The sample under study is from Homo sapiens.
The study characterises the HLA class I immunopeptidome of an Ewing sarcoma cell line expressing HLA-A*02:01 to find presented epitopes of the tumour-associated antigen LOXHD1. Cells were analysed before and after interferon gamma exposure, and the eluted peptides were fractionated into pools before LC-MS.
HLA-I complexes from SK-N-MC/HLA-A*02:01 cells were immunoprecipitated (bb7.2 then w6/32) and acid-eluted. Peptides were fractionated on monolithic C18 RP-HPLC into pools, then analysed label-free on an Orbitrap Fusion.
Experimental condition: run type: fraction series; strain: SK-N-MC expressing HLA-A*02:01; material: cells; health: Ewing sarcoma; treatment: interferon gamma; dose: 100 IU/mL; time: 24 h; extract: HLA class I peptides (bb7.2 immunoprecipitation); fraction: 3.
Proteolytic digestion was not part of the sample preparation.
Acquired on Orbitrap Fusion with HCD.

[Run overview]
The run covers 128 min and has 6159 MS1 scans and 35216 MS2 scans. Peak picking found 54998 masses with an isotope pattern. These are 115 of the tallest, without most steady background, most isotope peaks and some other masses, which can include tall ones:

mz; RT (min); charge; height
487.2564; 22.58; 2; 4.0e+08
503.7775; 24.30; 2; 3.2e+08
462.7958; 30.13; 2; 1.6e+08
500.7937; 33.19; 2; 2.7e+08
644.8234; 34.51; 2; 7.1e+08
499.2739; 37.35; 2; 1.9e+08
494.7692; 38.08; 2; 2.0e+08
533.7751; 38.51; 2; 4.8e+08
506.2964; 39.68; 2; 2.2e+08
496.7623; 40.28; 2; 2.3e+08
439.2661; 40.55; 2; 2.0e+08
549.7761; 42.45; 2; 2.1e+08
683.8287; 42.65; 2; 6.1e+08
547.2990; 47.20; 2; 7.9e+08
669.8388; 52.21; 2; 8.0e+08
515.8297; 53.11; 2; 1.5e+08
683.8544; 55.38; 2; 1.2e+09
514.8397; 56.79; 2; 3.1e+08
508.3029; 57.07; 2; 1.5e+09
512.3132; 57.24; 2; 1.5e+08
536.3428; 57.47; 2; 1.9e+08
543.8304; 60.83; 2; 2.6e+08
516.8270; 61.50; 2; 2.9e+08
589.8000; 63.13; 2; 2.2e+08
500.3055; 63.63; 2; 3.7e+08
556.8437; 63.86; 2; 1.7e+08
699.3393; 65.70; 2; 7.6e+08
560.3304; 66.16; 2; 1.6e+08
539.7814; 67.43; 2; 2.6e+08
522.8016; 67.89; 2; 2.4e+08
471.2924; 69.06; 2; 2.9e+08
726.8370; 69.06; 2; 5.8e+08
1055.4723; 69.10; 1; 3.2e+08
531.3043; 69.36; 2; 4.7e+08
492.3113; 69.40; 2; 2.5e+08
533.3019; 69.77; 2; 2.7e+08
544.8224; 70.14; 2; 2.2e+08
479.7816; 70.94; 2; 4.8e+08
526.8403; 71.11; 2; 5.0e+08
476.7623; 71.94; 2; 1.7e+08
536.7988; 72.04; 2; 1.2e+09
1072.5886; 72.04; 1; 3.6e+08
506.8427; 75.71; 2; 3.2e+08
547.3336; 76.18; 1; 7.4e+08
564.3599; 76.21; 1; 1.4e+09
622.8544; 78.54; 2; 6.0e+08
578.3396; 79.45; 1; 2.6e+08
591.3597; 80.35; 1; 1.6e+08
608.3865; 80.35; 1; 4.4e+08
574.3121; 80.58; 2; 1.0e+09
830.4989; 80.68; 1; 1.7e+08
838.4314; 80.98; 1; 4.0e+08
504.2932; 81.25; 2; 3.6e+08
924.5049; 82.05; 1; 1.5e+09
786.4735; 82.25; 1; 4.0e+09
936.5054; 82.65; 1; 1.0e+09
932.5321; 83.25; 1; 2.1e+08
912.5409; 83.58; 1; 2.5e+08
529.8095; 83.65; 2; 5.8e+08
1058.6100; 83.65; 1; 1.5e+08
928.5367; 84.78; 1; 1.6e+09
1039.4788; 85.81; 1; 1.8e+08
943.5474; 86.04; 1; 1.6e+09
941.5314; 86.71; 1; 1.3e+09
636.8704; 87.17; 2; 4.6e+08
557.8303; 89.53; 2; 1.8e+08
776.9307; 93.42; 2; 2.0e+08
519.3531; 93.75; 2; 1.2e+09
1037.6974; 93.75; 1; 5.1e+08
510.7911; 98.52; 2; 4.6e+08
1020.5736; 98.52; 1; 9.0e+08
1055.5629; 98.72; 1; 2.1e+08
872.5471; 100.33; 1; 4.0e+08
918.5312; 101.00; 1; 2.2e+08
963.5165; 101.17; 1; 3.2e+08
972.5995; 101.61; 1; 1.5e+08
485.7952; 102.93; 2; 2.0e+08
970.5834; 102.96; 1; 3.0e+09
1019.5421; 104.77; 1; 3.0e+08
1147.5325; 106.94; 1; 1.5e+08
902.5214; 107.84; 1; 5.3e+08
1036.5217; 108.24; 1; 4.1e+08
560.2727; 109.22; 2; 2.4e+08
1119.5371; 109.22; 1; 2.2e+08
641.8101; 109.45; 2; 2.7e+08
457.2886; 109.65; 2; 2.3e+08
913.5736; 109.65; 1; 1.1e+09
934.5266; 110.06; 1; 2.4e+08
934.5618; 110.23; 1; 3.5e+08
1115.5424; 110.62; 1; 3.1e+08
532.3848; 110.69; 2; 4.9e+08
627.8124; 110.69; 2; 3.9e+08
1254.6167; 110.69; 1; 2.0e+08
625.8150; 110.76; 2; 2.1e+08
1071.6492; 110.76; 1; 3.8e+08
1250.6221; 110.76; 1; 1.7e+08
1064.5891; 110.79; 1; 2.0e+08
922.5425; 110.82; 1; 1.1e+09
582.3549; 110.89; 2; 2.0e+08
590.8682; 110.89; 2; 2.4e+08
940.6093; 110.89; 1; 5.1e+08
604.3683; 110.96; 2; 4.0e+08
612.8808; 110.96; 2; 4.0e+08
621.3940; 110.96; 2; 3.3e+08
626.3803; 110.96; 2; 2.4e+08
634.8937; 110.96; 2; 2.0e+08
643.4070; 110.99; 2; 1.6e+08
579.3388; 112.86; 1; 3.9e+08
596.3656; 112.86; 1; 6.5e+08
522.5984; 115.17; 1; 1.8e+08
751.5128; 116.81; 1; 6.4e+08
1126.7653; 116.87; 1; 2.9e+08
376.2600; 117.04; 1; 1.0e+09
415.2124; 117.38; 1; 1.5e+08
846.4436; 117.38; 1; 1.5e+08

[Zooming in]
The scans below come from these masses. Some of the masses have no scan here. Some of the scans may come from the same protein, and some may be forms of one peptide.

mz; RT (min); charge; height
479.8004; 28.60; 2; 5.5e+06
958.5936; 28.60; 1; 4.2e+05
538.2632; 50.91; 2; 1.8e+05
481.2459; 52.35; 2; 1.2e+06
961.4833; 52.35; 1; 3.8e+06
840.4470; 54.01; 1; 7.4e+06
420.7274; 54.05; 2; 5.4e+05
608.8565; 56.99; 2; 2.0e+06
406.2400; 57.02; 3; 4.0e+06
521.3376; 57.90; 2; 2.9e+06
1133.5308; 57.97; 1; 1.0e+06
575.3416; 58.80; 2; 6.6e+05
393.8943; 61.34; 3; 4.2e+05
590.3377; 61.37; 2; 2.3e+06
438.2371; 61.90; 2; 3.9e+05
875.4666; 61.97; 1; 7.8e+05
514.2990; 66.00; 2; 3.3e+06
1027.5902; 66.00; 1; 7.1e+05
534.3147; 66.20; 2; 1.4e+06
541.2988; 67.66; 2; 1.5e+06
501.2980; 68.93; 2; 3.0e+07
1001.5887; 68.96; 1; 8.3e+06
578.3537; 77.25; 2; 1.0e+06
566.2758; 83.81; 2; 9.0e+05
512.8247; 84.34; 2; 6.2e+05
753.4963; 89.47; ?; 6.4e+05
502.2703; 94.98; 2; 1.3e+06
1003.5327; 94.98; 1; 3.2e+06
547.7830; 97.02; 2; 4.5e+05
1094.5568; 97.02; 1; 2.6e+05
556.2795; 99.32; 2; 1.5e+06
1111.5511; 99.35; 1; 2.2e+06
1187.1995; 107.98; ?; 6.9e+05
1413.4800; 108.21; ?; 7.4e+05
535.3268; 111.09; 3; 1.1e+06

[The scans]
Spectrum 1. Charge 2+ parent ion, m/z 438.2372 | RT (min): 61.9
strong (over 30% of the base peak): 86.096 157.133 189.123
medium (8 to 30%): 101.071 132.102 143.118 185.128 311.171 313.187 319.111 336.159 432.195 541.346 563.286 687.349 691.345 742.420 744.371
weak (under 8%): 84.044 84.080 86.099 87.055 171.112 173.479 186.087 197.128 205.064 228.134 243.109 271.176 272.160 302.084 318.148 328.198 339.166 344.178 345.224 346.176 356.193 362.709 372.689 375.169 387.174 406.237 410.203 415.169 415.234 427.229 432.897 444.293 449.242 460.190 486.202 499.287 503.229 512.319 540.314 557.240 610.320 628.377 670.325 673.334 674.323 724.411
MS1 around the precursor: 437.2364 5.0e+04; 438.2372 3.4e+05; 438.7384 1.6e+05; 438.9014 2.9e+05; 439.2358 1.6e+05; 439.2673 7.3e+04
Plausible peptides:
  AIQGGIM(ox)GI [firm, 99%]
Assigned peaks: 84.044 imm(Q-NH3) | 86.096 imm(L/I) | 101.071 imm(Q) | 132.102 y1+ | 157.133 a2+ | 171.112 y2-H2O+ | 185.128 b2+ | 186.087 int(QG) | 189.123 y2+ | 205.064 int(M(ox)G) | 228.134 int(GGI) | 243.109 int(QGG) | 272.160 y3-CH4SO+ | 313.187 b3+ | 318.148 y3-H2O+ | 336.159 y3+ | 356.193 int(IQGG) | 375.169 int(GGIM(ox)) | 406.237 prec-CH4SO++ | 410.203 b5-NH3+ | 427.229 b5+ | 449.242 y4+ | 499.287 y6-CH4SO+ | 512.319 a6+ | 540.314 b6+ | 563.286 y6+ | 670.325 b7-NH3+ | 674.323 y7-NH3+ | 687.349 b7+ | 691.345 y7+ | 744.371 b8+

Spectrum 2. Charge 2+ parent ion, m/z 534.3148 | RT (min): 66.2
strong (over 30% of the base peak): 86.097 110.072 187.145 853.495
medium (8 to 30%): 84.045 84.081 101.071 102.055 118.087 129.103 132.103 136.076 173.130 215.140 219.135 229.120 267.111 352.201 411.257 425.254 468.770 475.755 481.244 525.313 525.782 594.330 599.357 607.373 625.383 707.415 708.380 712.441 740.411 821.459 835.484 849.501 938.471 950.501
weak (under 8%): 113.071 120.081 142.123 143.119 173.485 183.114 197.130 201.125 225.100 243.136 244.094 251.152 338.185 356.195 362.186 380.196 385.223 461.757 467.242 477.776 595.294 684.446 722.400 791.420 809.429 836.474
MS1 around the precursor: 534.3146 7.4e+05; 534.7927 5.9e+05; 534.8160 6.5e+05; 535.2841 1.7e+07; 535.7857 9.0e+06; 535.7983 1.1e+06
Plausible peptides:
  TILDRIHSL [firm, 99%]
Assigned peaks: 86.097 imm(L/I) | 110.072 imm(H) | 132.103 y1+ | 187.145 a2+ | 197.130 b2-H2O+ | 201.125 y2-H2O+ | 215.140 b2+ | 219.135 y2+ | 225.100 int(HS) | 229.120 int(LD) | 251.152 int(IH) | 338.185 y3-H2O+ | 356.195 y3+ | 385.223 int(LDR) | 425.254 b7++ | 468.770 b8++ | 525.313 prec-H2O++ | 599.357 b5+ | 607.373 y5-H2O+ | 625.383 y5+ | 684.446 a6+ | 712.441 b6+ | 722.400 y6-H2O+ | 740.411 y6+ | 835.484 y7-H2O+ | 836.474 y7-NH3+ | 849.501 b7+ | 853.495 y7+
Probable co-eluting peptide: TLHEILNEV [z=2] - 118.087 y1+ | 352.201 b3+ | 481.244 b4+ | 594.330 b5+ | 707.415 b6+ | 821.459 b7+ | 950.501 b8+

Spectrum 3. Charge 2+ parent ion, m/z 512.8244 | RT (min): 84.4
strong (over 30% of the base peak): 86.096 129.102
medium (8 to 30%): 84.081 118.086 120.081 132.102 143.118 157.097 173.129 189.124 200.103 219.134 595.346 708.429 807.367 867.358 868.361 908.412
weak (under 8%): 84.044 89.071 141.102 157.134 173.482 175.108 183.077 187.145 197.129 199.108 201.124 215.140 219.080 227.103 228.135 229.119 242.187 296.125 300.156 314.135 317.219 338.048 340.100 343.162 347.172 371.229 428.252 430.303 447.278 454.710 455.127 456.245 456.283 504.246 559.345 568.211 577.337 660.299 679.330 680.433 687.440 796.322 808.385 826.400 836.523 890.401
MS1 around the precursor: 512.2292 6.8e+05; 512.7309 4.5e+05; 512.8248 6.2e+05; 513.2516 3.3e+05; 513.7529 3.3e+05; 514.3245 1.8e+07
Plausible peptides:
  (pyro)-QLLKELKGL [firm, 99%]
Assigned peaks: 84.044 a1+ | 84.081 imm(K-NH3) | 86.096 imm(L/I) | 132.102 y1+ | 189.124 y2+ | 197.129 a2+ | 317.219 y3+ | 371.229 int(LKE) | 428.252 int(ELKG) | 430.303 y4+ | 447.278 b8++ | 559.345 y5+ | 577.337 b5-H2O+ | 595.346 b5+ | 680.433 a6+ | 687.440 y6+ | 708.429 b6+ | 836.523 b7+
Probable co-eluting peptide: AQFPESFTV [z=2] - 118.086 y1+ | 200.103 b2+ | 219.134 y2+ | 347.172 b3+ | 660.299 b6+ | 679.330 y6+ | 807.367 b7+ | 826.400 y7+ | 908.412 b8+

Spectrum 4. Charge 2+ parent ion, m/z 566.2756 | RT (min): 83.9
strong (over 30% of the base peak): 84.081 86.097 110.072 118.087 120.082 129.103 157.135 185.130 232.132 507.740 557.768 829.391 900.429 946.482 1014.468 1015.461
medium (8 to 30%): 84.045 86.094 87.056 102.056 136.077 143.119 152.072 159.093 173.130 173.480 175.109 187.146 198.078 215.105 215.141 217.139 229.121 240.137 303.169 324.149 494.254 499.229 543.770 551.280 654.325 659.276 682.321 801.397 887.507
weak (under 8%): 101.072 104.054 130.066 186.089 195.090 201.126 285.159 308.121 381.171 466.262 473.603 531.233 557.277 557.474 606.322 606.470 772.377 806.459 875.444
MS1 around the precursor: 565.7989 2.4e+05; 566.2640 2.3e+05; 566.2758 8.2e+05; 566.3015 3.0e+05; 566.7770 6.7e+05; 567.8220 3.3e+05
Plausible peptides:
  GLWHGMFANV [firm, 99%]
Assigned peaks: 86.097 imm(L/I) | 87.056 imm(N) | 104.054 imm(M) | 110.072 imm(H) | 118.087 y1+ | 120.082 imm(F) | 143.119 a2+ | 159.093 imm(W) | 186.089 int(AN) | 195.090 int(HG) | 215.105 y2-NH3+ | 232.132 y2+ | 285.159 y3-H2O+ | 303.169 y3+ | 324.149 int(WH) | 381.171 int(WHG) | 466.262 a4+ | 494.254 b4+ | 499.229 b9-NH3++ | 507.740 b9++ | 551.280 b5+ | 557.277 prec-H2O++ | 557.768 prec-NH3++ | 654.325 a6+ | 682.321 b6+ | 801.397 a7+ | 829.391 b7+ | 900.429 b8+ | 1014.468 b9+

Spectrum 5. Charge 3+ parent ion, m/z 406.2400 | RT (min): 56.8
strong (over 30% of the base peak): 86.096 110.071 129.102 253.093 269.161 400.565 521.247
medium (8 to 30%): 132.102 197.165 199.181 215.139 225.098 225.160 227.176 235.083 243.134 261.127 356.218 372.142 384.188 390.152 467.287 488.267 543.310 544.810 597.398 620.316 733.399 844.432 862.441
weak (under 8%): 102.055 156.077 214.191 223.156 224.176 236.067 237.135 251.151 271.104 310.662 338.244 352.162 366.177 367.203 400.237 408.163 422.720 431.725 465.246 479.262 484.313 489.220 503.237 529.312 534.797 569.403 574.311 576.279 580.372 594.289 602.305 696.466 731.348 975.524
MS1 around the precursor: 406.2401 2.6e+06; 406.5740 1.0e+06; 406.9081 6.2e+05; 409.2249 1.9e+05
Plausible peptides:
  KILELVHDHL [firm, 99%]
Assigned peaks: 86.096 imm(L/I) | 102.055 imm(E) | 110.071 imm(H) | 132.102 y1+ | 199.181 int(IL-CO) | 214.191 a2+ | 215.139 int(LE-CO) | 224.176 b2-H2O+ | 225.098 int(HD-CO) | 225.160 b2-NH3+ | 227.176 int(IL) | 237.135 int(VH) | 243.134 int(LE) | 251.151 y2-H2O+ | 253.093 int(HD) | 261.127 y4++ | 269.161 y2+ | 310.662 y5++ | 338.244 b3-NH3+ | 352.162 int(VHD) | 356.218 int(ILE) | 366.177 y3-H2O+ | 367.203 y6++ | 384.188 y3+ | 390.152 int(HDH) | 400.237 prec-H2O+++ | 400.565 prec-NH3+++ | 422.720 y7-H2O++ | 431.725 y7++ | 465.246 int(LVHD) | 467.287 b4-NH3+ | 479.262 y8-H2O++ | 484.313 b4+ | 488.267 y8++ | 489.220 int(VHDH) | 503.237 y4-H2O+ | 521.247 y4+ | 534.797 b9-NH3++ | 543.310 b9++ | 544.810 y9++ | 569.403 a5+ | 580.372 b5-NH3+ | 597.398 b5+ | 602.305 y5-H2O+ | 620.316 y5+ | 696.466 b6+ | 733.399 y6+ | 844.432 y7-H2O+ | 862.441 y7+ | 975.524 y8+

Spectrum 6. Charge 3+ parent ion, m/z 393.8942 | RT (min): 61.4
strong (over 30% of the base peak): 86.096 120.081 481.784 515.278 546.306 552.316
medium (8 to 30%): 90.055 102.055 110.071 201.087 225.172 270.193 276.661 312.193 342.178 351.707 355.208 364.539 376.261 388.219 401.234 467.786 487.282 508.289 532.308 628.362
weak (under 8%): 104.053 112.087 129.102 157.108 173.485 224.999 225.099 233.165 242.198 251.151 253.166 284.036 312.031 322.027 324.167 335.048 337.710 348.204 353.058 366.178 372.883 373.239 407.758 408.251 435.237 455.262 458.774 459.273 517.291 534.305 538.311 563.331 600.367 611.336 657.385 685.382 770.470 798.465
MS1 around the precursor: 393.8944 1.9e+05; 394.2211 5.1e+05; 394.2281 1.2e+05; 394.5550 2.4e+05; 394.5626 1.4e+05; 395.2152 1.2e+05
Plausible peptides:
  RLMNLPLHSV [firm, 99%]
Assigned peaks: 86.096 imm(L/I) | 104.053 imm(M) | 110.071 imm(H) | 112.087 imm(R-NH3) | 242.198 a2+ | 253.166 b2-NH3+ | 270.193 b2+ | 276.661 y5++ | 324.167 y3-H2O+ | 342.178 y3+ | 348.204 int(PLH) | 373.239 a3+ | 388.219 prec-NH3+++ | 401.234 b3+ | 435.237 int(PLHS) | 455.262 y4+ | 487.282 a4+ | 515.278 b4+ | 534.305 y5-H2O+ | 552.316 y5+ | 600.367 a5+ | 611.336 b5-NH3+ | 628.362 b5+

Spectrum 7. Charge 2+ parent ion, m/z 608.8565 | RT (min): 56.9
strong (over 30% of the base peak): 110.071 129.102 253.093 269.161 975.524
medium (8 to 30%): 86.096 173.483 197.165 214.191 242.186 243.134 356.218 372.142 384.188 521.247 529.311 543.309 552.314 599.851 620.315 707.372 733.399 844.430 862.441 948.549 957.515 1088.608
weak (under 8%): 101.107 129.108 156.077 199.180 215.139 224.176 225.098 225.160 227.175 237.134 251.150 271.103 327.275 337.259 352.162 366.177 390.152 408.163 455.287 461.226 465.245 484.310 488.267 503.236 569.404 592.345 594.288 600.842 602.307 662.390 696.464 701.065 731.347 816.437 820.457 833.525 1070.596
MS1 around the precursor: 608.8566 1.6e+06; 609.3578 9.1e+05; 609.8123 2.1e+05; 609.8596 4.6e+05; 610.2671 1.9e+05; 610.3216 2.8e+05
Same neutral mass as scan 5, in a different charge state and at about the same time. The peaks in common include scan 5's y2+, y3+, y4+, y5+, y6+, y7+, y8+ and y8++.
Plausible peptides:
  KILELVHDHL [firm, 99%]
Assigned peaks: 86.096 imm(L/I) | 101.107 a1+ | 110.071 imm(H) | 199.180 int(IL-CO) | 214.191 a2+ | 215.139 int(LE-CO) | 224.176 b2-H2O+ | 225.098 int(HD-CO) | 225.160 b2-NH3+ | 227.175 int(IL) | 237.134 int(VH) | 242.186 b2+ | 243.134 int(LE) | 251.150 y2-H2O+ | 253.093 int(HD) | 269.161 y2+ | 327.275 a3+ | 337.259 b3-H2O+ | 352.162 int(VHD) | 356.218 int(ILE) | 366.177 y3-H2O+ | 384.188 y3+ | 390.152 int(HDH) | 455.287 int(LELV) | 465.245 int(LVHD) | 484.310 b4+ | 488.267 y8++ | 503.236 y4-H2O+ | 521.247 y4+ | 543.309 b9++ | 599.851 prec-H2O++ | 602.307 y5-H2O+ | 620.315 y5+ | 696.464 b6+ | 733.399 y6+ | 833.525 b7+ | 844.430 y7-H2O+ | 862.441 y7+ | 948.549 b8+ | 957.515 y8-H2O+ | 975.524 y8+ | 1070.596 y9-H2O+ | 1088.608 y9+

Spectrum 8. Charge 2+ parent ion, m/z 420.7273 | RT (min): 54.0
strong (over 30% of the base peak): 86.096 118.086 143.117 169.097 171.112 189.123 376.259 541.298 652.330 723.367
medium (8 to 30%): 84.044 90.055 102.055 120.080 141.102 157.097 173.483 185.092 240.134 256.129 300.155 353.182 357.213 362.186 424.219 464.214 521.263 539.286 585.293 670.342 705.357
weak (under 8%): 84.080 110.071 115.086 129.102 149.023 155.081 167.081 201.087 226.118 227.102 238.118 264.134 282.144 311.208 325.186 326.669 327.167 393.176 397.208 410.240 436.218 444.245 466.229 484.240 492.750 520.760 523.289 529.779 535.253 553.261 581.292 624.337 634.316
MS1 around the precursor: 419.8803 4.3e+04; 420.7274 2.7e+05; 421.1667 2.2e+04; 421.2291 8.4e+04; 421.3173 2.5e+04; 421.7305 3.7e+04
Plausible peptides:
  GLEPSPAAV [firm, 99%]
Assigned peaks: 84.044 imm(E-H2O) | 86.096 imm(L/I) | 102.055 imm(E) | 118.086 y1+ | 141.102 int(PA-CO) | 143.117 a2+ | 157.097 int(PS-CO) | 167.081 int(PS-H2O) | 169.097 int(PA) | 171.112 b2+ | 185.092 int(PS) | 189.123 y2+ | 227.102 int(EP) | 238.118 int(SPA-H2O) | 240.134 int(PAA) | 256.129 int(SPA) | 282.144 b3-H2O+ | 300.155 b3+ | 327.167 int(SPAA) | 353.182 int(PSPA) | 357.213 y4+ | 397.208 b4+ | 424.219 int(PSPAA) | 444.245 y5+ | 466.229 b5-H2O+ | 484.240 b5+ | 523.289 y6-H2O+ | 541.298 y6+ | 581.292 b6+ | 624.337 a7+ | 634.316 b7-H2O+ | 652.330 b7+ | 670.342 y7+ | 705.357 b8-H2O+ | 723.367 b8+

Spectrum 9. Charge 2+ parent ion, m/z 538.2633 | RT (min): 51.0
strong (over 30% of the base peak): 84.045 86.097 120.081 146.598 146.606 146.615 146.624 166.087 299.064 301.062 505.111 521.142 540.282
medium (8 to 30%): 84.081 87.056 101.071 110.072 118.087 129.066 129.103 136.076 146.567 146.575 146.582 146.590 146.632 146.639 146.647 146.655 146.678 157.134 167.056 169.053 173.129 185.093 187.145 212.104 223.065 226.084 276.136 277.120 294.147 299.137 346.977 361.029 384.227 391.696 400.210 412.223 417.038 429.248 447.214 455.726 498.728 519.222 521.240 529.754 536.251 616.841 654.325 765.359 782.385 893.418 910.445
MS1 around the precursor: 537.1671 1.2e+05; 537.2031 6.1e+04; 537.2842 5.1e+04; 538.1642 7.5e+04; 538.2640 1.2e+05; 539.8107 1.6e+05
Plausible peptides:
  SPNLQNQQF [firm, 99%]
Assigned peaks: 84.045 imm(Q-NH3) | 86.097 imm(L/I) | 87.056 imm(N) | 101.071 imm(Q) | 120.081 imm(F) | 166.087 y1+ | 185.093 b2+ | 276.136 y2-H2O+ | 277.120 y2-NH3+ | 294.147 y2+ | 299.137 b3+ | 384.227 a4+ | 412.223 b4+ | 519.222 y4-NH3+ | 529.754 prec-NH3++ | 536.251 y4+ | 540.282 b5+ | 654.325 b6+ | 765.359 b7-NH3+ | 782.385 b7+ | 893.418 b8-NH3+ | 910.445 b8+

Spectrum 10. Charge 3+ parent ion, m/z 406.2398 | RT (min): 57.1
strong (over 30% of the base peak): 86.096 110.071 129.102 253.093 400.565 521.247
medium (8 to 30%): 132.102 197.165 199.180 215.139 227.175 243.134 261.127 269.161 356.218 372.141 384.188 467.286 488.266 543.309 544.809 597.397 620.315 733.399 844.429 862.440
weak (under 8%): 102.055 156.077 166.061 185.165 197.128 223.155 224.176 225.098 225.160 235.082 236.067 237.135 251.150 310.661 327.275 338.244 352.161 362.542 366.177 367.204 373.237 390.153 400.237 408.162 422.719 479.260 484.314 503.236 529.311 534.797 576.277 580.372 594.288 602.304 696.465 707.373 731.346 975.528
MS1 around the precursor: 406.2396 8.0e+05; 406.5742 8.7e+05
Same precursor as scan 5 and at about the same time. The peaks in common include scan 5's y5+, y5++, y6+, y6++, y7+, y8+, y8++ and y9++.
Plausible peptides:
  KILELVHDHL [firm, 99%]
Assigned peaks: 86.096 imm(L/I) | 102.055 imm(E) | 110.071 imm(H) | 132.102 y1+ | 199.180 int(IL-CO) | 215.139 int(LE-CO) | 224.176 b2-H2O+ | 225.098 int(HD-CO) | 225.160 b2-NH3+ | 227.175 int(IL) | 237.135 int(VH) | 243.134 int(LE) | 251.150 y2-H2O+ | 253.093 int(HD) | 261.127 y4++ | 269.161 y2+ | 310.661 y5++ | 327.275 a3+ | 338.244 b3-NH3+ | 352.161 int(VHD) | 356.218 int(ILE) | 366.177 y3-H2O+ | 367.204 y6++ | 384.188 y3+ | 390.153 int(HDH) | 400.237 prec-H2O+++ | 400.565 prec-NH3+++ | 422.719 y7-H2O++ | 467.286 b4-NH3+ | 479.260 y8-H2O++ | 484.314 b4+ | 488.266 y8++ | 503.236 y4-H2O+ | 521.247 y4+ | 534.797 b9-NH3++ | 543.309 b9++ | 544.809 y9++ | 580.372 b5-NH3+ | 597.397 b5+ | 602.304 y5-H2O+ | 620.315 y5+ | 696.465 b6+ | 733.399 y6+ | 844.429 y7-H2O+ | 862.440 y7+ | 975.528 y8+

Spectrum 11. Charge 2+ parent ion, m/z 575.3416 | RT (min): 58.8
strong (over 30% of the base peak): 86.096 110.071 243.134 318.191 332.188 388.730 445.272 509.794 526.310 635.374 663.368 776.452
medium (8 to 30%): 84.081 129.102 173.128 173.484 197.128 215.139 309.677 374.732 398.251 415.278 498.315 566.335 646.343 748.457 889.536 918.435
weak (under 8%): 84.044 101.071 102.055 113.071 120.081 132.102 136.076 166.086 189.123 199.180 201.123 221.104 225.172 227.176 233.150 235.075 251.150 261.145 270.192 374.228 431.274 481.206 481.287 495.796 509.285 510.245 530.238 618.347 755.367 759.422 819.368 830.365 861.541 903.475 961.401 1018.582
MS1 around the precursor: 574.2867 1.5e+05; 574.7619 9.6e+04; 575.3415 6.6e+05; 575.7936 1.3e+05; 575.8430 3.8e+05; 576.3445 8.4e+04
Plausible peptides:
  RLQQHLLEI [firm, 99%]
Assigned peaks: 84.044 imm(E-H2O) | 86.096 imm(L/I) | 101.071 imm(Q) | 102.055 imm(E) | 110.071 imm(H) | 132.102 y1+ | 199.180 int(LL-CO) | 227.176 int(LL) | 243.134 y2-H2O+ | 251.150 int(HL) | 261.145 y2+ | 270.192 b2+ | 332.188 b5++ | 374.228 y3+ | 388.730 b6++ | 398.251 b3+ | 445.272 b7++ | 498.315 a4+ | 509.285 b4-NH3+ | 509.794 b8++ | 526.310 b4+ | 566.335 prec-H2O++ | 635.374 a5+ | 646.343 b5-NH3+ | 663.368 b5+ | 748.457 a6+ | 759.422 b6-NH3+ | 776.452 b6+ | 861.541 a7+ | 889.536 b7+ | 1018.582 b8+

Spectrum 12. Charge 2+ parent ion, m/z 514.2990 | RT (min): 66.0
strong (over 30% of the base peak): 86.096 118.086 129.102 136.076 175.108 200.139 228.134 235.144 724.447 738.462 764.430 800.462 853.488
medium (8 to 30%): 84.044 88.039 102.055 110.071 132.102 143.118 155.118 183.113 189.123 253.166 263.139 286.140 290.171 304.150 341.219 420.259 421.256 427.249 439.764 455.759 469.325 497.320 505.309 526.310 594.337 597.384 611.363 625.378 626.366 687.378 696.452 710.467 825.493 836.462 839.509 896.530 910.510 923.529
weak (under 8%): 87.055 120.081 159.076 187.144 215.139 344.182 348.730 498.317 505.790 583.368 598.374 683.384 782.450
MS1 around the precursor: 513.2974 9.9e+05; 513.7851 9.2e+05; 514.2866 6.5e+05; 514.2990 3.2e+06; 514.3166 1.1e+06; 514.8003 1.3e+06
Plausible peptides:
  NLLRNIEGV [firm, 99%]
Assigned peaks: 84.044 imm(E-H2O) | 86.096 imm(L/I) | 87.055 a1+ | 102.055 imm(E) | 118.086 y1+ | 175.108 y2+ | 200.139 a2+ | 228.134 b2+ | 286.140 y3-H2O+ | 304.150 y3+ | 341.219 b3+ | 427.249 b7++ | 455.759 b8++ | 469.325 a4+ | 497.320 b4+ | 505.790 prec-NH3++ | 583.368 a5+ | 594.337 b5-NH3+ | 611.363 b5+ | 687.378 y6+ | 696.452 a6+ | 724.447 b6+ | 782.450 y7-H2O+ | 800.462 y7+ | 825.493 a7+ | 836.462 b7-NH3+ | 853.488 b7+ | 910.510 b8+
Probable co-eluting peptide: RLQQVLTGL [z=2] - 132.102 y1+ | 189.123 y2+ | 290.171 y3+ | 526.310 b4+ | 625.378 b5+ | 738.462 b6+ | 839.509 b7+ | 896.530 b8+

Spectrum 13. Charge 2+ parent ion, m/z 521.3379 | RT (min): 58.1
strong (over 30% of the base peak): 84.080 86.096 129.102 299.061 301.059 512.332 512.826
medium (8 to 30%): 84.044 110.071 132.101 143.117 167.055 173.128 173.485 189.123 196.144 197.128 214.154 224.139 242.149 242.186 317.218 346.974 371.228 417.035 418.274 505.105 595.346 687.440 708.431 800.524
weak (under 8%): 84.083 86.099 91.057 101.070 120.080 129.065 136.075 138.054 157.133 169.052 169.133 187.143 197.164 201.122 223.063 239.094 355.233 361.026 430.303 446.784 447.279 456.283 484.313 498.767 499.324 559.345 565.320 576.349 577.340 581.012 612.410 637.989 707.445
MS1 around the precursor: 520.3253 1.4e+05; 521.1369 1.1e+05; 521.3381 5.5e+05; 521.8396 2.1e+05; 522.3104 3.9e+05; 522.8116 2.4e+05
Compared with scan 3, the neutral mass is about 17.03 Da heavier. Shared peaks include that scan's y1+, y2+, y3+, y4+, y5+ and y6+.
Plausible peptides:
  QLLKELKGL [firm, 99%]
Assigned peaks: 84.044 imm(E-H2O) | 84.080 imm(K-NH3) | 86.096 imm(L/I) | 101.070 a1+ | 132.101 y1+ | 189.123 y2+ | 214.154 a2+ | 224.139 b2-H2O+ | 242.149 b2+ | 242.186 int(LK) | 317.218 y3+ | 355.233 b3+ | 371.228 int(LKE) | 418.274 b7-H2O++ | 430.303 y4+ | 446.784 b8-H2O++ | 447.279 b8-NH3++ | 484.313 int(LLKE) | 499.324 int(KELK) | 512.332 prec-H2O++ | 512.826 prec-NH3++ | 559.345 y5+ | 595.346 b5-NH3+ | 687.440 y6+ | 707.445 b6-H2O+ | 708.431 b6-NH3+ | 800.524 y7+

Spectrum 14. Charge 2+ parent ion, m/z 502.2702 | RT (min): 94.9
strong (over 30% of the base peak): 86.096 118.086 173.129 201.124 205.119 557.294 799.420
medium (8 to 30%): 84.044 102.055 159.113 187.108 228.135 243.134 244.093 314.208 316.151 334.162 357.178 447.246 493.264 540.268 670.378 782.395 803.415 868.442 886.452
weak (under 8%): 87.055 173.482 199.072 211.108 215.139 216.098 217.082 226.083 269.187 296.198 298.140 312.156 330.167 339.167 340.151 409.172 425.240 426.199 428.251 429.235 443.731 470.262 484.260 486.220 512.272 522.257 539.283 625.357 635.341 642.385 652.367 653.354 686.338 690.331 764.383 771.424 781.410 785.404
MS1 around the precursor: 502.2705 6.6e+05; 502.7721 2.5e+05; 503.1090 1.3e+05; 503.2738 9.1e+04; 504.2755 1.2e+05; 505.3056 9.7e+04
Plausible peptides:
  SLLNEIESV [firm, 99%]
Assigned peaks: 84.044 imm(E-H2O) | 86.096 imm(L/I) | 87.055 imm(N) | 102.055 imm(E) | 118.086 y1+ | 173.129 a2+ | 187.108 y2-H2O+ | 199.072 int(ES-H2O) | 201.124 b2+ | 205.119 y2+ | 215.139 int(EI-CO) | 216.098 int(NE-CO) | 217.082 int(ES) | 226.083 int(NE-H2O) | 228.135 int(LN) | 243.134 int(EI) | 244.093 int(NE) | 296.198 b3-H2O+ | 312.156 int(IES-H2O) | 314.208 b3+ | 316.151 y3-H2O+ | 330.167 int(IES) | 334.162 y3+ | 339.167 int(LNE-H2O) | 357.178 int(LNE) | 428.251 b4+ | 429.235 y4-H2O+ | 447.246 y4+ | 470.262 int(LLNE) | 486.220 int(NEIE) | 493.264 prec-H2O++ | 539.283 b5-H2O+ | 540.268 b5-NH3+ | 557.294 b5+ | 642.385 a6+ | 652.367 b6-H2O+ | 653.354 b6-NH3+ | 670.378 b6+ | 690.331 y6+ | 771.424 a7+ | 781.410 b7-H2O+ | 782.395 b7-NH3+ | 785.404 y7-H2O+ | 799.420 b7+ | 803.415 y7+ | 868.442 b8-H2O+ | 886.452 b8+

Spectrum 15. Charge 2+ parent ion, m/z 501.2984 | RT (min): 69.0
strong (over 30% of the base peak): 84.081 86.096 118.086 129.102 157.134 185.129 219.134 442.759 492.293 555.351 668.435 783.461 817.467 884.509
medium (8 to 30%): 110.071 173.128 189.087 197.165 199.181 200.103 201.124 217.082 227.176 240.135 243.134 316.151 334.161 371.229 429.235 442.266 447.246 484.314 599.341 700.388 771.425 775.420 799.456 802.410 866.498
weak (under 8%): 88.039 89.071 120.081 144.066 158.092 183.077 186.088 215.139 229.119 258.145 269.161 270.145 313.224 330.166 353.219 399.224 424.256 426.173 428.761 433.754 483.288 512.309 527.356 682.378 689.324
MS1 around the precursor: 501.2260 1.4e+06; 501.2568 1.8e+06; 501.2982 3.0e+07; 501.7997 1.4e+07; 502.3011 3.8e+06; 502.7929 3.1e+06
Plausible peptides:
  AIKELLDTV [firm, 99%]
Assigned peaks: 84.081 imm(K-NH3) | 86.096 imm(L/I) | 88.039 imm(D) | 118.086 y1+ | 157.134 a2+ | 185.129 b2+ | 189.087 int(DT-CO) | 199.181 int(LL-CO) | 201.124 y2-H2O+ | 215.139 int(EL-CO) | 217.082 int(DT) | 219.134 y2+ | 227.176 int(LL) | 229.119 int(LD) | 240.135 int(KE-H2O) | 243.134 int(EL) | 258.145 int(KE) | 313.224 b3+ | 316.151 y3-H2O+ | 330.166 int(LDT) | 334.161 y3+ | 353.219 int(IKE-H2O) | 371.229 int(IKE) | 424.256 b4-H2O+ | 429.235 y4-H2O+ | 433.754 b8-H2O++ | 442.266 b4+ | 442.759 b8++ | 447.246 y4+ | 484.314 int(IKEL) | 492.293 prec-H2O++ | 527.356 a5+ | 555.351 b5+ | 668.435 b6+ | 783.461 b7+ | 799.456 y7-H2O+ | 817.467 y7+ | 866.498 b8-H2O+ | 884.509 b8+

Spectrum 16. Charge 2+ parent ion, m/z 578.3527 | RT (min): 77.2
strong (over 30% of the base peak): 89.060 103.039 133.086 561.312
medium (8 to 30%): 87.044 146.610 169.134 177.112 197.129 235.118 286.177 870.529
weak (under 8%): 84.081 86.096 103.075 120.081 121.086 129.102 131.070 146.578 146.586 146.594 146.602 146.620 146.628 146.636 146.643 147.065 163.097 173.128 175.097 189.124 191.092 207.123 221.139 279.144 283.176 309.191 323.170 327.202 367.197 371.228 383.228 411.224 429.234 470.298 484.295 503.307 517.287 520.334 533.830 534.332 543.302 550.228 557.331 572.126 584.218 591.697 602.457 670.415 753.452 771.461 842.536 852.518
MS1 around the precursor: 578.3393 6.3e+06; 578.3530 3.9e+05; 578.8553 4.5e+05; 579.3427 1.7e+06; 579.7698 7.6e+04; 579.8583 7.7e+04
Plausible peptides:
  KLLDSITVPVA [firm, 99%]
Assigned peaks: 84.081 imm(K-NH3) | 86.096 imm(L/I) | 189.124 y2+ | 286.177 y3+ | 327.202 b6-NH3++ | 470.298 b4+ | 484.295 b9++ | 533.830 b10++ | 534.332 b10++ isotope | 557.331 b5+ | 670.415 b6+ | 753.452 b7-H2O+ | 771.461 b7+ | 842.536 a8+ | 852.518 b8-H2O+ | 870.529 b8+

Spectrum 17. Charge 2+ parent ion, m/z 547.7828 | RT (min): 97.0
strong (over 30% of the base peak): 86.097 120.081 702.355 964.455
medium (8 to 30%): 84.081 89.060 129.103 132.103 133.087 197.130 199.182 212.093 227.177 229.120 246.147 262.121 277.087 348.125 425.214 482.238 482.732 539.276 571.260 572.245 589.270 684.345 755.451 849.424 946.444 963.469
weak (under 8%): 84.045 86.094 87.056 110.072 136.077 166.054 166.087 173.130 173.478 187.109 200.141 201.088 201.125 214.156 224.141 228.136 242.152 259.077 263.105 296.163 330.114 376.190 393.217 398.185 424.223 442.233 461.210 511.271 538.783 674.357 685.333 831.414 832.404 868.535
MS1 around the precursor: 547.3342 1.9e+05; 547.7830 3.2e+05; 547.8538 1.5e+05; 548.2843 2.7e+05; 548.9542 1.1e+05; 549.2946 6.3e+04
Plausible peptides:
  QLAEM(ox)IFNL [firm, 99%]
Assigned peaks: 84.045 imm(E-H2O) | 86.097 imm(L/I) | 87.056 imm(N) | 120.081 imm(F) | 132.103 y1+ | 201.088 int(AE) | 214.156 a2+ | 224.141 b2-H2O+ | 228.136 y2-H2O+ | 229.120 y2-NH3+ | 242.152 b2+ | 246.147 y2+ | 259.077 int(EM(ox)-H2O) | 262.121 int(FN) | 277.087 int(EM(ox)) | 296.163 b3-NH3+ | 330.114 int(AEM(ox)-H2O) | 348.125 int(AEM(ox)) | 376.190 y3-NH3+ | 393.217 y3+ | 424.223 b4-H2O+ | 442.233 b4+ | 461.210 int(LAEM(ox)) | 538.783 prec-H2O++ | 539.276 prec-NH3++ | 571.260 b5-H2O+ | 572.245 b5-NH3+ | 589.270 b5+ | 674.357 a6+ | 684.345 b6-H2O+ | 685.333 b6-NH3+ | 702.355 b6+ | 831.414 b7-H2O+ | 832.404 b7-NH3+ | 849.424 b7+ | 946.444 b8-NH3+ | 963.469 b8+

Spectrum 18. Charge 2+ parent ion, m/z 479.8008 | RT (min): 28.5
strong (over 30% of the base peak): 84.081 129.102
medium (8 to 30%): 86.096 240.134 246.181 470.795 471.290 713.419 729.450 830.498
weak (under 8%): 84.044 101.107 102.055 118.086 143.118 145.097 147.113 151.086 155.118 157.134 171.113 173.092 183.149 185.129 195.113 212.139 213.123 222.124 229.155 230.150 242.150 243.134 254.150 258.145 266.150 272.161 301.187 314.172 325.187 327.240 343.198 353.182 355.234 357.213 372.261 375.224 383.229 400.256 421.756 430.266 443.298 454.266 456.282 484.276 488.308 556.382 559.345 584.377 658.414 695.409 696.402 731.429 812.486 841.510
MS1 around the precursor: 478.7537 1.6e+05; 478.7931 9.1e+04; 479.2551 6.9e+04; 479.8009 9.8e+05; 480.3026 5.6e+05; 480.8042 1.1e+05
Plausible peptides:
  KTAVAIEKV [firm, 99%]
Assigned peaks: 84.044 imm(E-H2O) | 84.081 imm(K-NH3) | 86.096 imm(L/I) | 101.107 a1+ | 102.055 imm(E) | 118.086 y1+ | 212.139 b2-H2O+ | 213.123 b2-NH3+ | 229.155 y2-NH3+ | 230.150 b2+ | 242.150 int(AVA) | 246.181 y2+ | 254.150 int(TAV-H2O) | 272.161 int(TAV) | 301.187 b3+ | 314.172 int(AIE) | 343.198 int(TAVA) | 355.234 int(AVAI) | 357.213 b7++ | 372.261 a4+ | 375.224 y3+ | 383.229 b4-NH3+ | 400.256 b4+ | 443.298 a5+ | 454.266 b5-NH3+ | 470.795 prec-H2O++ | 471.290 b5+ | 488.308 y4+ | 556.382 a6+ | 559.345 y5+ | 584.377 b6+ | 658.414 y6+ | 695.409 b7-H2O+ | 713.419 b7+ | 729.450 y7+ | 812.486 y8-H2O+ | 830.498 y8+ | 841.510 b8+

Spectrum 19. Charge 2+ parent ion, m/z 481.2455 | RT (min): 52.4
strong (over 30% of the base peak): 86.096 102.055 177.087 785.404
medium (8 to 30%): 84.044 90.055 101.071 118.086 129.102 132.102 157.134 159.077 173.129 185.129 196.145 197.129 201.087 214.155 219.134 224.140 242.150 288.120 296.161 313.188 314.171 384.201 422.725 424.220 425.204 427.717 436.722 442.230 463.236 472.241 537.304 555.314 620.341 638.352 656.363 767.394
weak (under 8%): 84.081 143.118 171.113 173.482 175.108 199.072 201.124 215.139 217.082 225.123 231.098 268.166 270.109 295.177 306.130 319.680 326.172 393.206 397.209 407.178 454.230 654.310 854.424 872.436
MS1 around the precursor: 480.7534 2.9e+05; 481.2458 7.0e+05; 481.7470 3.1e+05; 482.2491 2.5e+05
Plausible peptides:
  QLAEITESA [firm, 99%]
Assigned peaks: 84.044 imm(E-H2O) | 86.096 imm(L/I) | 90.055 y1+ | 101.071 a1+ | 102.055 imm(E) | 157.134 int(LA-CO) | 159.077 y2-H2O+ | 177.087 y2+ | 185.129 int(LA) | 197.129 int(IT-H2O) | 199.072 int(ES-H2O) | 201.087 int(AE) | 214.155 a2+ | 215.139 int(IT) | 217.082 int(ES) | 224.140 b2-H2O+ | 225.123 b2-NH3+ | 231.098 int(TE) | 242.150 b2+ | 288.120 y3-H2O+ | 295.177 b3-H2O+ | 296.161 b3-NH3+ | 306.130 y3+ | 313.188 b3+ | 314.171 int(LAE) | 407.178 y4+ | 424.220 b4-H2O+ | 425.204 b4-NH3+ | 442.230 b4+ | 472.241 prec-H2O++ | 537.304 b5-H2O+ | 555.314 b5+ | 638.352 b6-H2O+ | 656.363 b6+ | 767.394 b7-H2O+ | 785.404 b7+ | 854.424 b8-H2O+ | 872.436 b8+

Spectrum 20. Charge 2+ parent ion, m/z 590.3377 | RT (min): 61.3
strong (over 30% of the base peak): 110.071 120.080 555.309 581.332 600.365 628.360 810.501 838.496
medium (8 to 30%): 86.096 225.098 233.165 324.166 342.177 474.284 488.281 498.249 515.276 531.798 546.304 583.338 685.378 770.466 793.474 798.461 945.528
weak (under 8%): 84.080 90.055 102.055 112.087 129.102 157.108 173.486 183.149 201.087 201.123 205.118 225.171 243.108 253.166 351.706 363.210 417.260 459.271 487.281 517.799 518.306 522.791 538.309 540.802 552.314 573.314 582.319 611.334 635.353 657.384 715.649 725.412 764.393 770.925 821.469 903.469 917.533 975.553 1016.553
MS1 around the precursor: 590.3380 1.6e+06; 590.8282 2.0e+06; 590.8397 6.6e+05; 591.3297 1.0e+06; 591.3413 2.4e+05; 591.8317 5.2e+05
Same neutral mass as scan 6, at another charge and at about the same time. The peaks in common include scan 6's b4+, b5+, y3+ and y5+.
Plausible peptides:
  RLMNLPLHSV [firm, 99%]
Assigned peaks: 86.096 imm(L/I) | 110.071 imm(H) | 112.087 imm(R-NH3) | 205.118 y2+ | 225.098 int(HS) | 253.166 b2-NH3+ | 324.166 y3-H2O+ | 342.177 y3+ | 363.210 b6++ | 487.281 a4+ | 488.281 b8++ | 498.249 b4-NH3+ | 515.276 b4+ | 522.791 b9-H2O++ | 531.798 b9++ | 552.314 y5+ | 581.332 prec-H2O++ | 600.365 a5+ | 611.334 b5-NH3+ | 628.360 b5+ | 725.412 b6+ | 810.501 a7+ | 821.469 b7-NH3+ | 838.496 b7+ | 975.553 b8+

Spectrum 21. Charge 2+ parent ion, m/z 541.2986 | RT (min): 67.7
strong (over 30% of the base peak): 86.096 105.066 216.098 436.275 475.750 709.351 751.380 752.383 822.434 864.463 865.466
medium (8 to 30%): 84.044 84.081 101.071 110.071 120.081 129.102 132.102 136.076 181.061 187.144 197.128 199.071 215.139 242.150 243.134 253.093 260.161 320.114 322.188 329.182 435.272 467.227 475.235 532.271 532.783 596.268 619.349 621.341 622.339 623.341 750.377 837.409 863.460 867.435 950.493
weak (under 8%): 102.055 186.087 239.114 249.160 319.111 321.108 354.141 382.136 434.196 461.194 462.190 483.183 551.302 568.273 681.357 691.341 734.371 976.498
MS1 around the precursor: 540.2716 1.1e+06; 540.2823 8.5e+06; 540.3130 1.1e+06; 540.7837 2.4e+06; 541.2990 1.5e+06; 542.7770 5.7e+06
Plausible peptides:
  LTHDELIQL [firm, 99%]
Assigned peaks: 84.044 imm(E-H2O) | 86.096 imm(L/I) | 101.071 imm(Q) | 102.055 imm(E) | 110.071 imm(H) | 132.102 y1+ | 187.144 a2+ | 197.128 b2-H2O+ | 215.139 b2+ | 242.150 y2-H2O+ | 243.134 y2-NH3+ | 260.161 y2+ | 354.141 int(THD) | 382.136 int(HDE) | 467.227 b4+ | 475.750 b8++ | 483.183 int(THDE) | 532.783 prec-NH3++ | 568.273 a5+ | 596.268 b5+ | 681.357 a6+ | 691.341 b6-H2O+ | 709.351 b6+ | 822.434 b7+ | 950.493 b8+
Probable co-eluting peptide: SQIEADFRL [z=2] - 216.098 b2+ | 329.182 b3+ | 435.272 y3+ | 750.377 y6+ | 863.460 y7+

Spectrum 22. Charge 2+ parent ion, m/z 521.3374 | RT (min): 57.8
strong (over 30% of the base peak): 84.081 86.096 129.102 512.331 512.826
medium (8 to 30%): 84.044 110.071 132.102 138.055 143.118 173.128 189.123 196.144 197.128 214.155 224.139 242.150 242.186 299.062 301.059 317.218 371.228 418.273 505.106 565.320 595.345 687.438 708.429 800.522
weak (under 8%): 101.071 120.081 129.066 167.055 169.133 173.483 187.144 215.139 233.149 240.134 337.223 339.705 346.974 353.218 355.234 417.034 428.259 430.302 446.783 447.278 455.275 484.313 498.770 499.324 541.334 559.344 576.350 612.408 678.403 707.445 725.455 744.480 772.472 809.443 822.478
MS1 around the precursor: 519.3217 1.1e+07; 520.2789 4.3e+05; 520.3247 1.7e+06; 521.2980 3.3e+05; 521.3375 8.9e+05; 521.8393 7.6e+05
Same precursor as scan 13 and at about the same time. Shared peaks include scan 13's b3+, y1+, y2+, y3+, y4+, y5+, y6+ and y7+.
Plausible peptides:
  QLLKELKGL [firm, 99%]
Assigned peaks: 84.044 imm(E-H2O) | 84.081 imm(K-NH3) | 86.096 imm(L/I) | 101.071 a1+ | 132.102 y1+ | 189.123 y2+ | 214.155 a2+ | 224.139 b2-H2O+ | 242.150 b2+ | 242.186 int(LK) | 317.218 y3+ | 337.223 b3-H2O+ | 353.218 int(LKE-H2O) | 355.234 b3+ | 371.228 int(LKE) | 418.273 b7-H2O++ | 430.302 y4+ | 446.783 b8-H2O++ | 447.278 b8-NH3++ | 484.313 int(LLKE) | 499.324 int(KELK) | 512.331 prec-H2O++ | 512.826 prec-NH3++ | 541.334 y5-H2O+ | 559.344 y5+ | 595.345 b5-NH3+ | 687.438 y6+ | 707.445 b6-H2O+ | 708.429 b6-NH3+ | 725.455 b6+ | 800.522 y7+
Probable co-eluting peptide: SLARHLMTL [z=2] - 233.149 y2+ | 428.259 b4+ | 565.320 b5+ | 678.403 b6+ | 809.443 b7+

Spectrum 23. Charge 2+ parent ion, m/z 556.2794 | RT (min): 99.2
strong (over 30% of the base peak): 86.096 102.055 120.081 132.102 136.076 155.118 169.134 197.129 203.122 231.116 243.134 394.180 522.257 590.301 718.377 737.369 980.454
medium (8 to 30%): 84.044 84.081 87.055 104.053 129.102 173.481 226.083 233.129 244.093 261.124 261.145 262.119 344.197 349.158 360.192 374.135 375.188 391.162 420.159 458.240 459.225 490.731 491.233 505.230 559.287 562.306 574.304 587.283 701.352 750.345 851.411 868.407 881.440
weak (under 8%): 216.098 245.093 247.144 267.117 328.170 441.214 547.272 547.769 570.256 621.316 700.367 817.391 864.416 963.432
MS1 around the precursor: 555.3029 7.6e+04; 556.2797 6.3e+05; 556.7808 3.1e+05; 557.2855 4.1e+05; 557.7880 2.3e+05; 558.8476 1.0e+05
Plausible peptides:
  VMYPVFNEL [firm, 99%]
Assigned peaks: 84.044 imm(E-H2O) | 86.096 imm(L/I) | 87.055 imm(N) | 102.055 imm(E) | 104.053 imm(M) | 120.081 imm(F) | 132.102 y1+ | 136.076 imm(Y) | 169.134 int(PV-CO) | 197.129 int(PV) | 203.122 a2+ | 216.098 int(NE-CO) | 226.083 int(NE-H2O) | 231.116 b2+ | 233.129 int(YP-CO) | 243.134 y2-H2O+ | 244.093 int(NE) | 247.144 int(VF) | 261.124 int(YP) | 261.145 y2+ | 262.119 int(FN) | 344.197 int(PVF) | 360.192 int(YPV) | 375.188 y3+ | 391.162 int(FNE) | 394.180 b3+ | 458.240 int(PVFN) | 491.233 b4+ | 505.230 y4-NH3+ | 522.257 y4+ | 547.272 prec-H2O++ | 547.769 prec-NH3++ | 562.306 a5+ | 587.283 int(PVFNE) | 590.301 b5+ | 700.367 y6-H2O+ | 701.352 y6-NH3+ | 718.377 y6+ | 737.369 b6+ | 851.411 b7+ | 864.416 y7-NH3+ | 881.440 y7+ | 963.432 b8-NH3+ | 980.454 b8+

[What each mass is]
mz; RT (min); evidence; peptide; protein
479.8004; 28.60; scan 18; KTAVAIEKV; NIBAN1
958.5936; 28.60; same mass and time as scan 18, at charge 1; KTAVAIEKV; NIBAN1
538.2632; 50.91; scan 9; SPNLQNQQF; STAT2
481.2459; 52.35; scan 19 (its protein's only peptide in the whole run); QLAEITESA; TG (rests on one peptide)
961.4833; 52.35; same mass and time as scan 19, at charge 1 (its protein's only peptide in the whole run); QLAEITESA; TG (rests on one peptide)
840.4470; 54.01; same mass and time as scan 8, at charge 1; GLEPSPAAV; DIP2B
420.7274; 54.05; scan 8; GLEPSPAAV; DIP2B
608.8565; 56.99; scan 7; KILELVHDHL; STAT2
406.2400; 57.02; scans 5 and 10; KILELVHDHL; STAT2
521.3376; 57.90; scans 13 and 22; QLLKELKGL; STAT2
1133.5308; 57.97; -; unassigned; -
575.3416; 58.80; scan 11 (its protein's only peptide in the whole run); RLQQHLLEI; CCDC85C (rests on one peptide)
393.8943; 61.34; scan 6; RLMNLPLHSV; NIBAN1
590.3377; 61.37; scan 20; RLMNLPLHSV; NIBAN1
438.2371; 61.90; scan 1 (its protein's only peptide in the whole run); AIQGGIM(ox)GI; P2RX7 (rests on one peptide)
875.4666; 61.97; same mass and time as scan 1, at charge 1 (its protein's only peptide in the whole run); AIQGGIM(ox)GI; P2RX7 (rests on one peptide)
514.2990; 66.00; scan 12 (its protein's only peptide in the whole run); NLLRNIEGV; PPP1R7 (rests on one peptide)
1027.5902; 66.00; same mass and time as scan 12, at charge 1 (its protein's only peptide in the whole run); NLLRNIEGV; PPP1R7 (rests on one peptide)
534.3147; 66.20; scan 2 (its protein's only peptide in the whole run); TILDRIHSL; RRAGB (rests on one peptide)
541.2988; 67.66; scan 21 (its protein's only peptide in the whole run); LTHDELIQL; RAB11FIP1 (rests on one peptide)
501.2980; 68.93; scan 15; AIKELLDTV; PDCD10
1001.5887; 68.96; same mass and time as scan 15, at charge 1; AIKELLDTV; PDCD10
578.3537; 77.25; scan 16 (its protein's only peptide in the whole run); KLLDSITVPVA; AP3B1 (rests on one peptide)
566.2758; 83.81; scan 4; GLWHGMFANV; DIP2B
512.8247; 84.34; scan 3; (pyro)-QLLKELKGL; STAT2
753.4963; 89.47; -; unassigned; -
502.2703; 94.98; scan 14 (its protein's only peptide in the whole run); SLLNEIESV; SIN3B (rests on one peptide)
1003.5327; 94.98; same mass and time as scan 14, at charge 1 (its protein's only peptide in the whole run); SLLNEIESV; SIN3B (rests on one peptide)
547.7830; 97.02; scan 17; QLAEM(ox)IFNL; STAT2
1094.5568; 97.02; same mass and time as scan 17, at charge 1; QLAEM(ox)IFNL; STAT2
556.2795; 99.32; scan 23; VMYPVFNEL; PDCD10
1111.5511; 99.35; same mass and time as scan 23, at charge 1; VMYPVFNEL; PDCD10
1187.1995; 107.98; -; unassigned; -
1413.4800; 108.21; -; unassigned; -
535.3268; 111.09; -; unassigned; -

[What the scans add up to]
- Scans 3, 5, 7, 9, 10, 13, 17 and 22: 4 peptides of Signal transducer and activator of transcription 2 (STAT2, P52630). These scans cover residues 103-111, 274-282, 476-484 and 559-568 of its 851 residues.
- Scans 4 and 8: 2 peptides of Disco-interacting protein 2 homolog B (DIP2B, Q9P265). These scans cover residues 5-13 and 566-575 of its 1576 residues.
- Scans 6, 18 and 20: 2 peptides of Protein Niban 1 (NIBAN1, Q9BZQ8). These scans cover residues 395-404 and 468-476 of its 928 residues.
- Scans 15 and 23: 2 peptides of Programmed cell death protein 10 (PDCD10, Q9BUL8). These scans cover residues 25-33 and 137-145 of its 212 residues.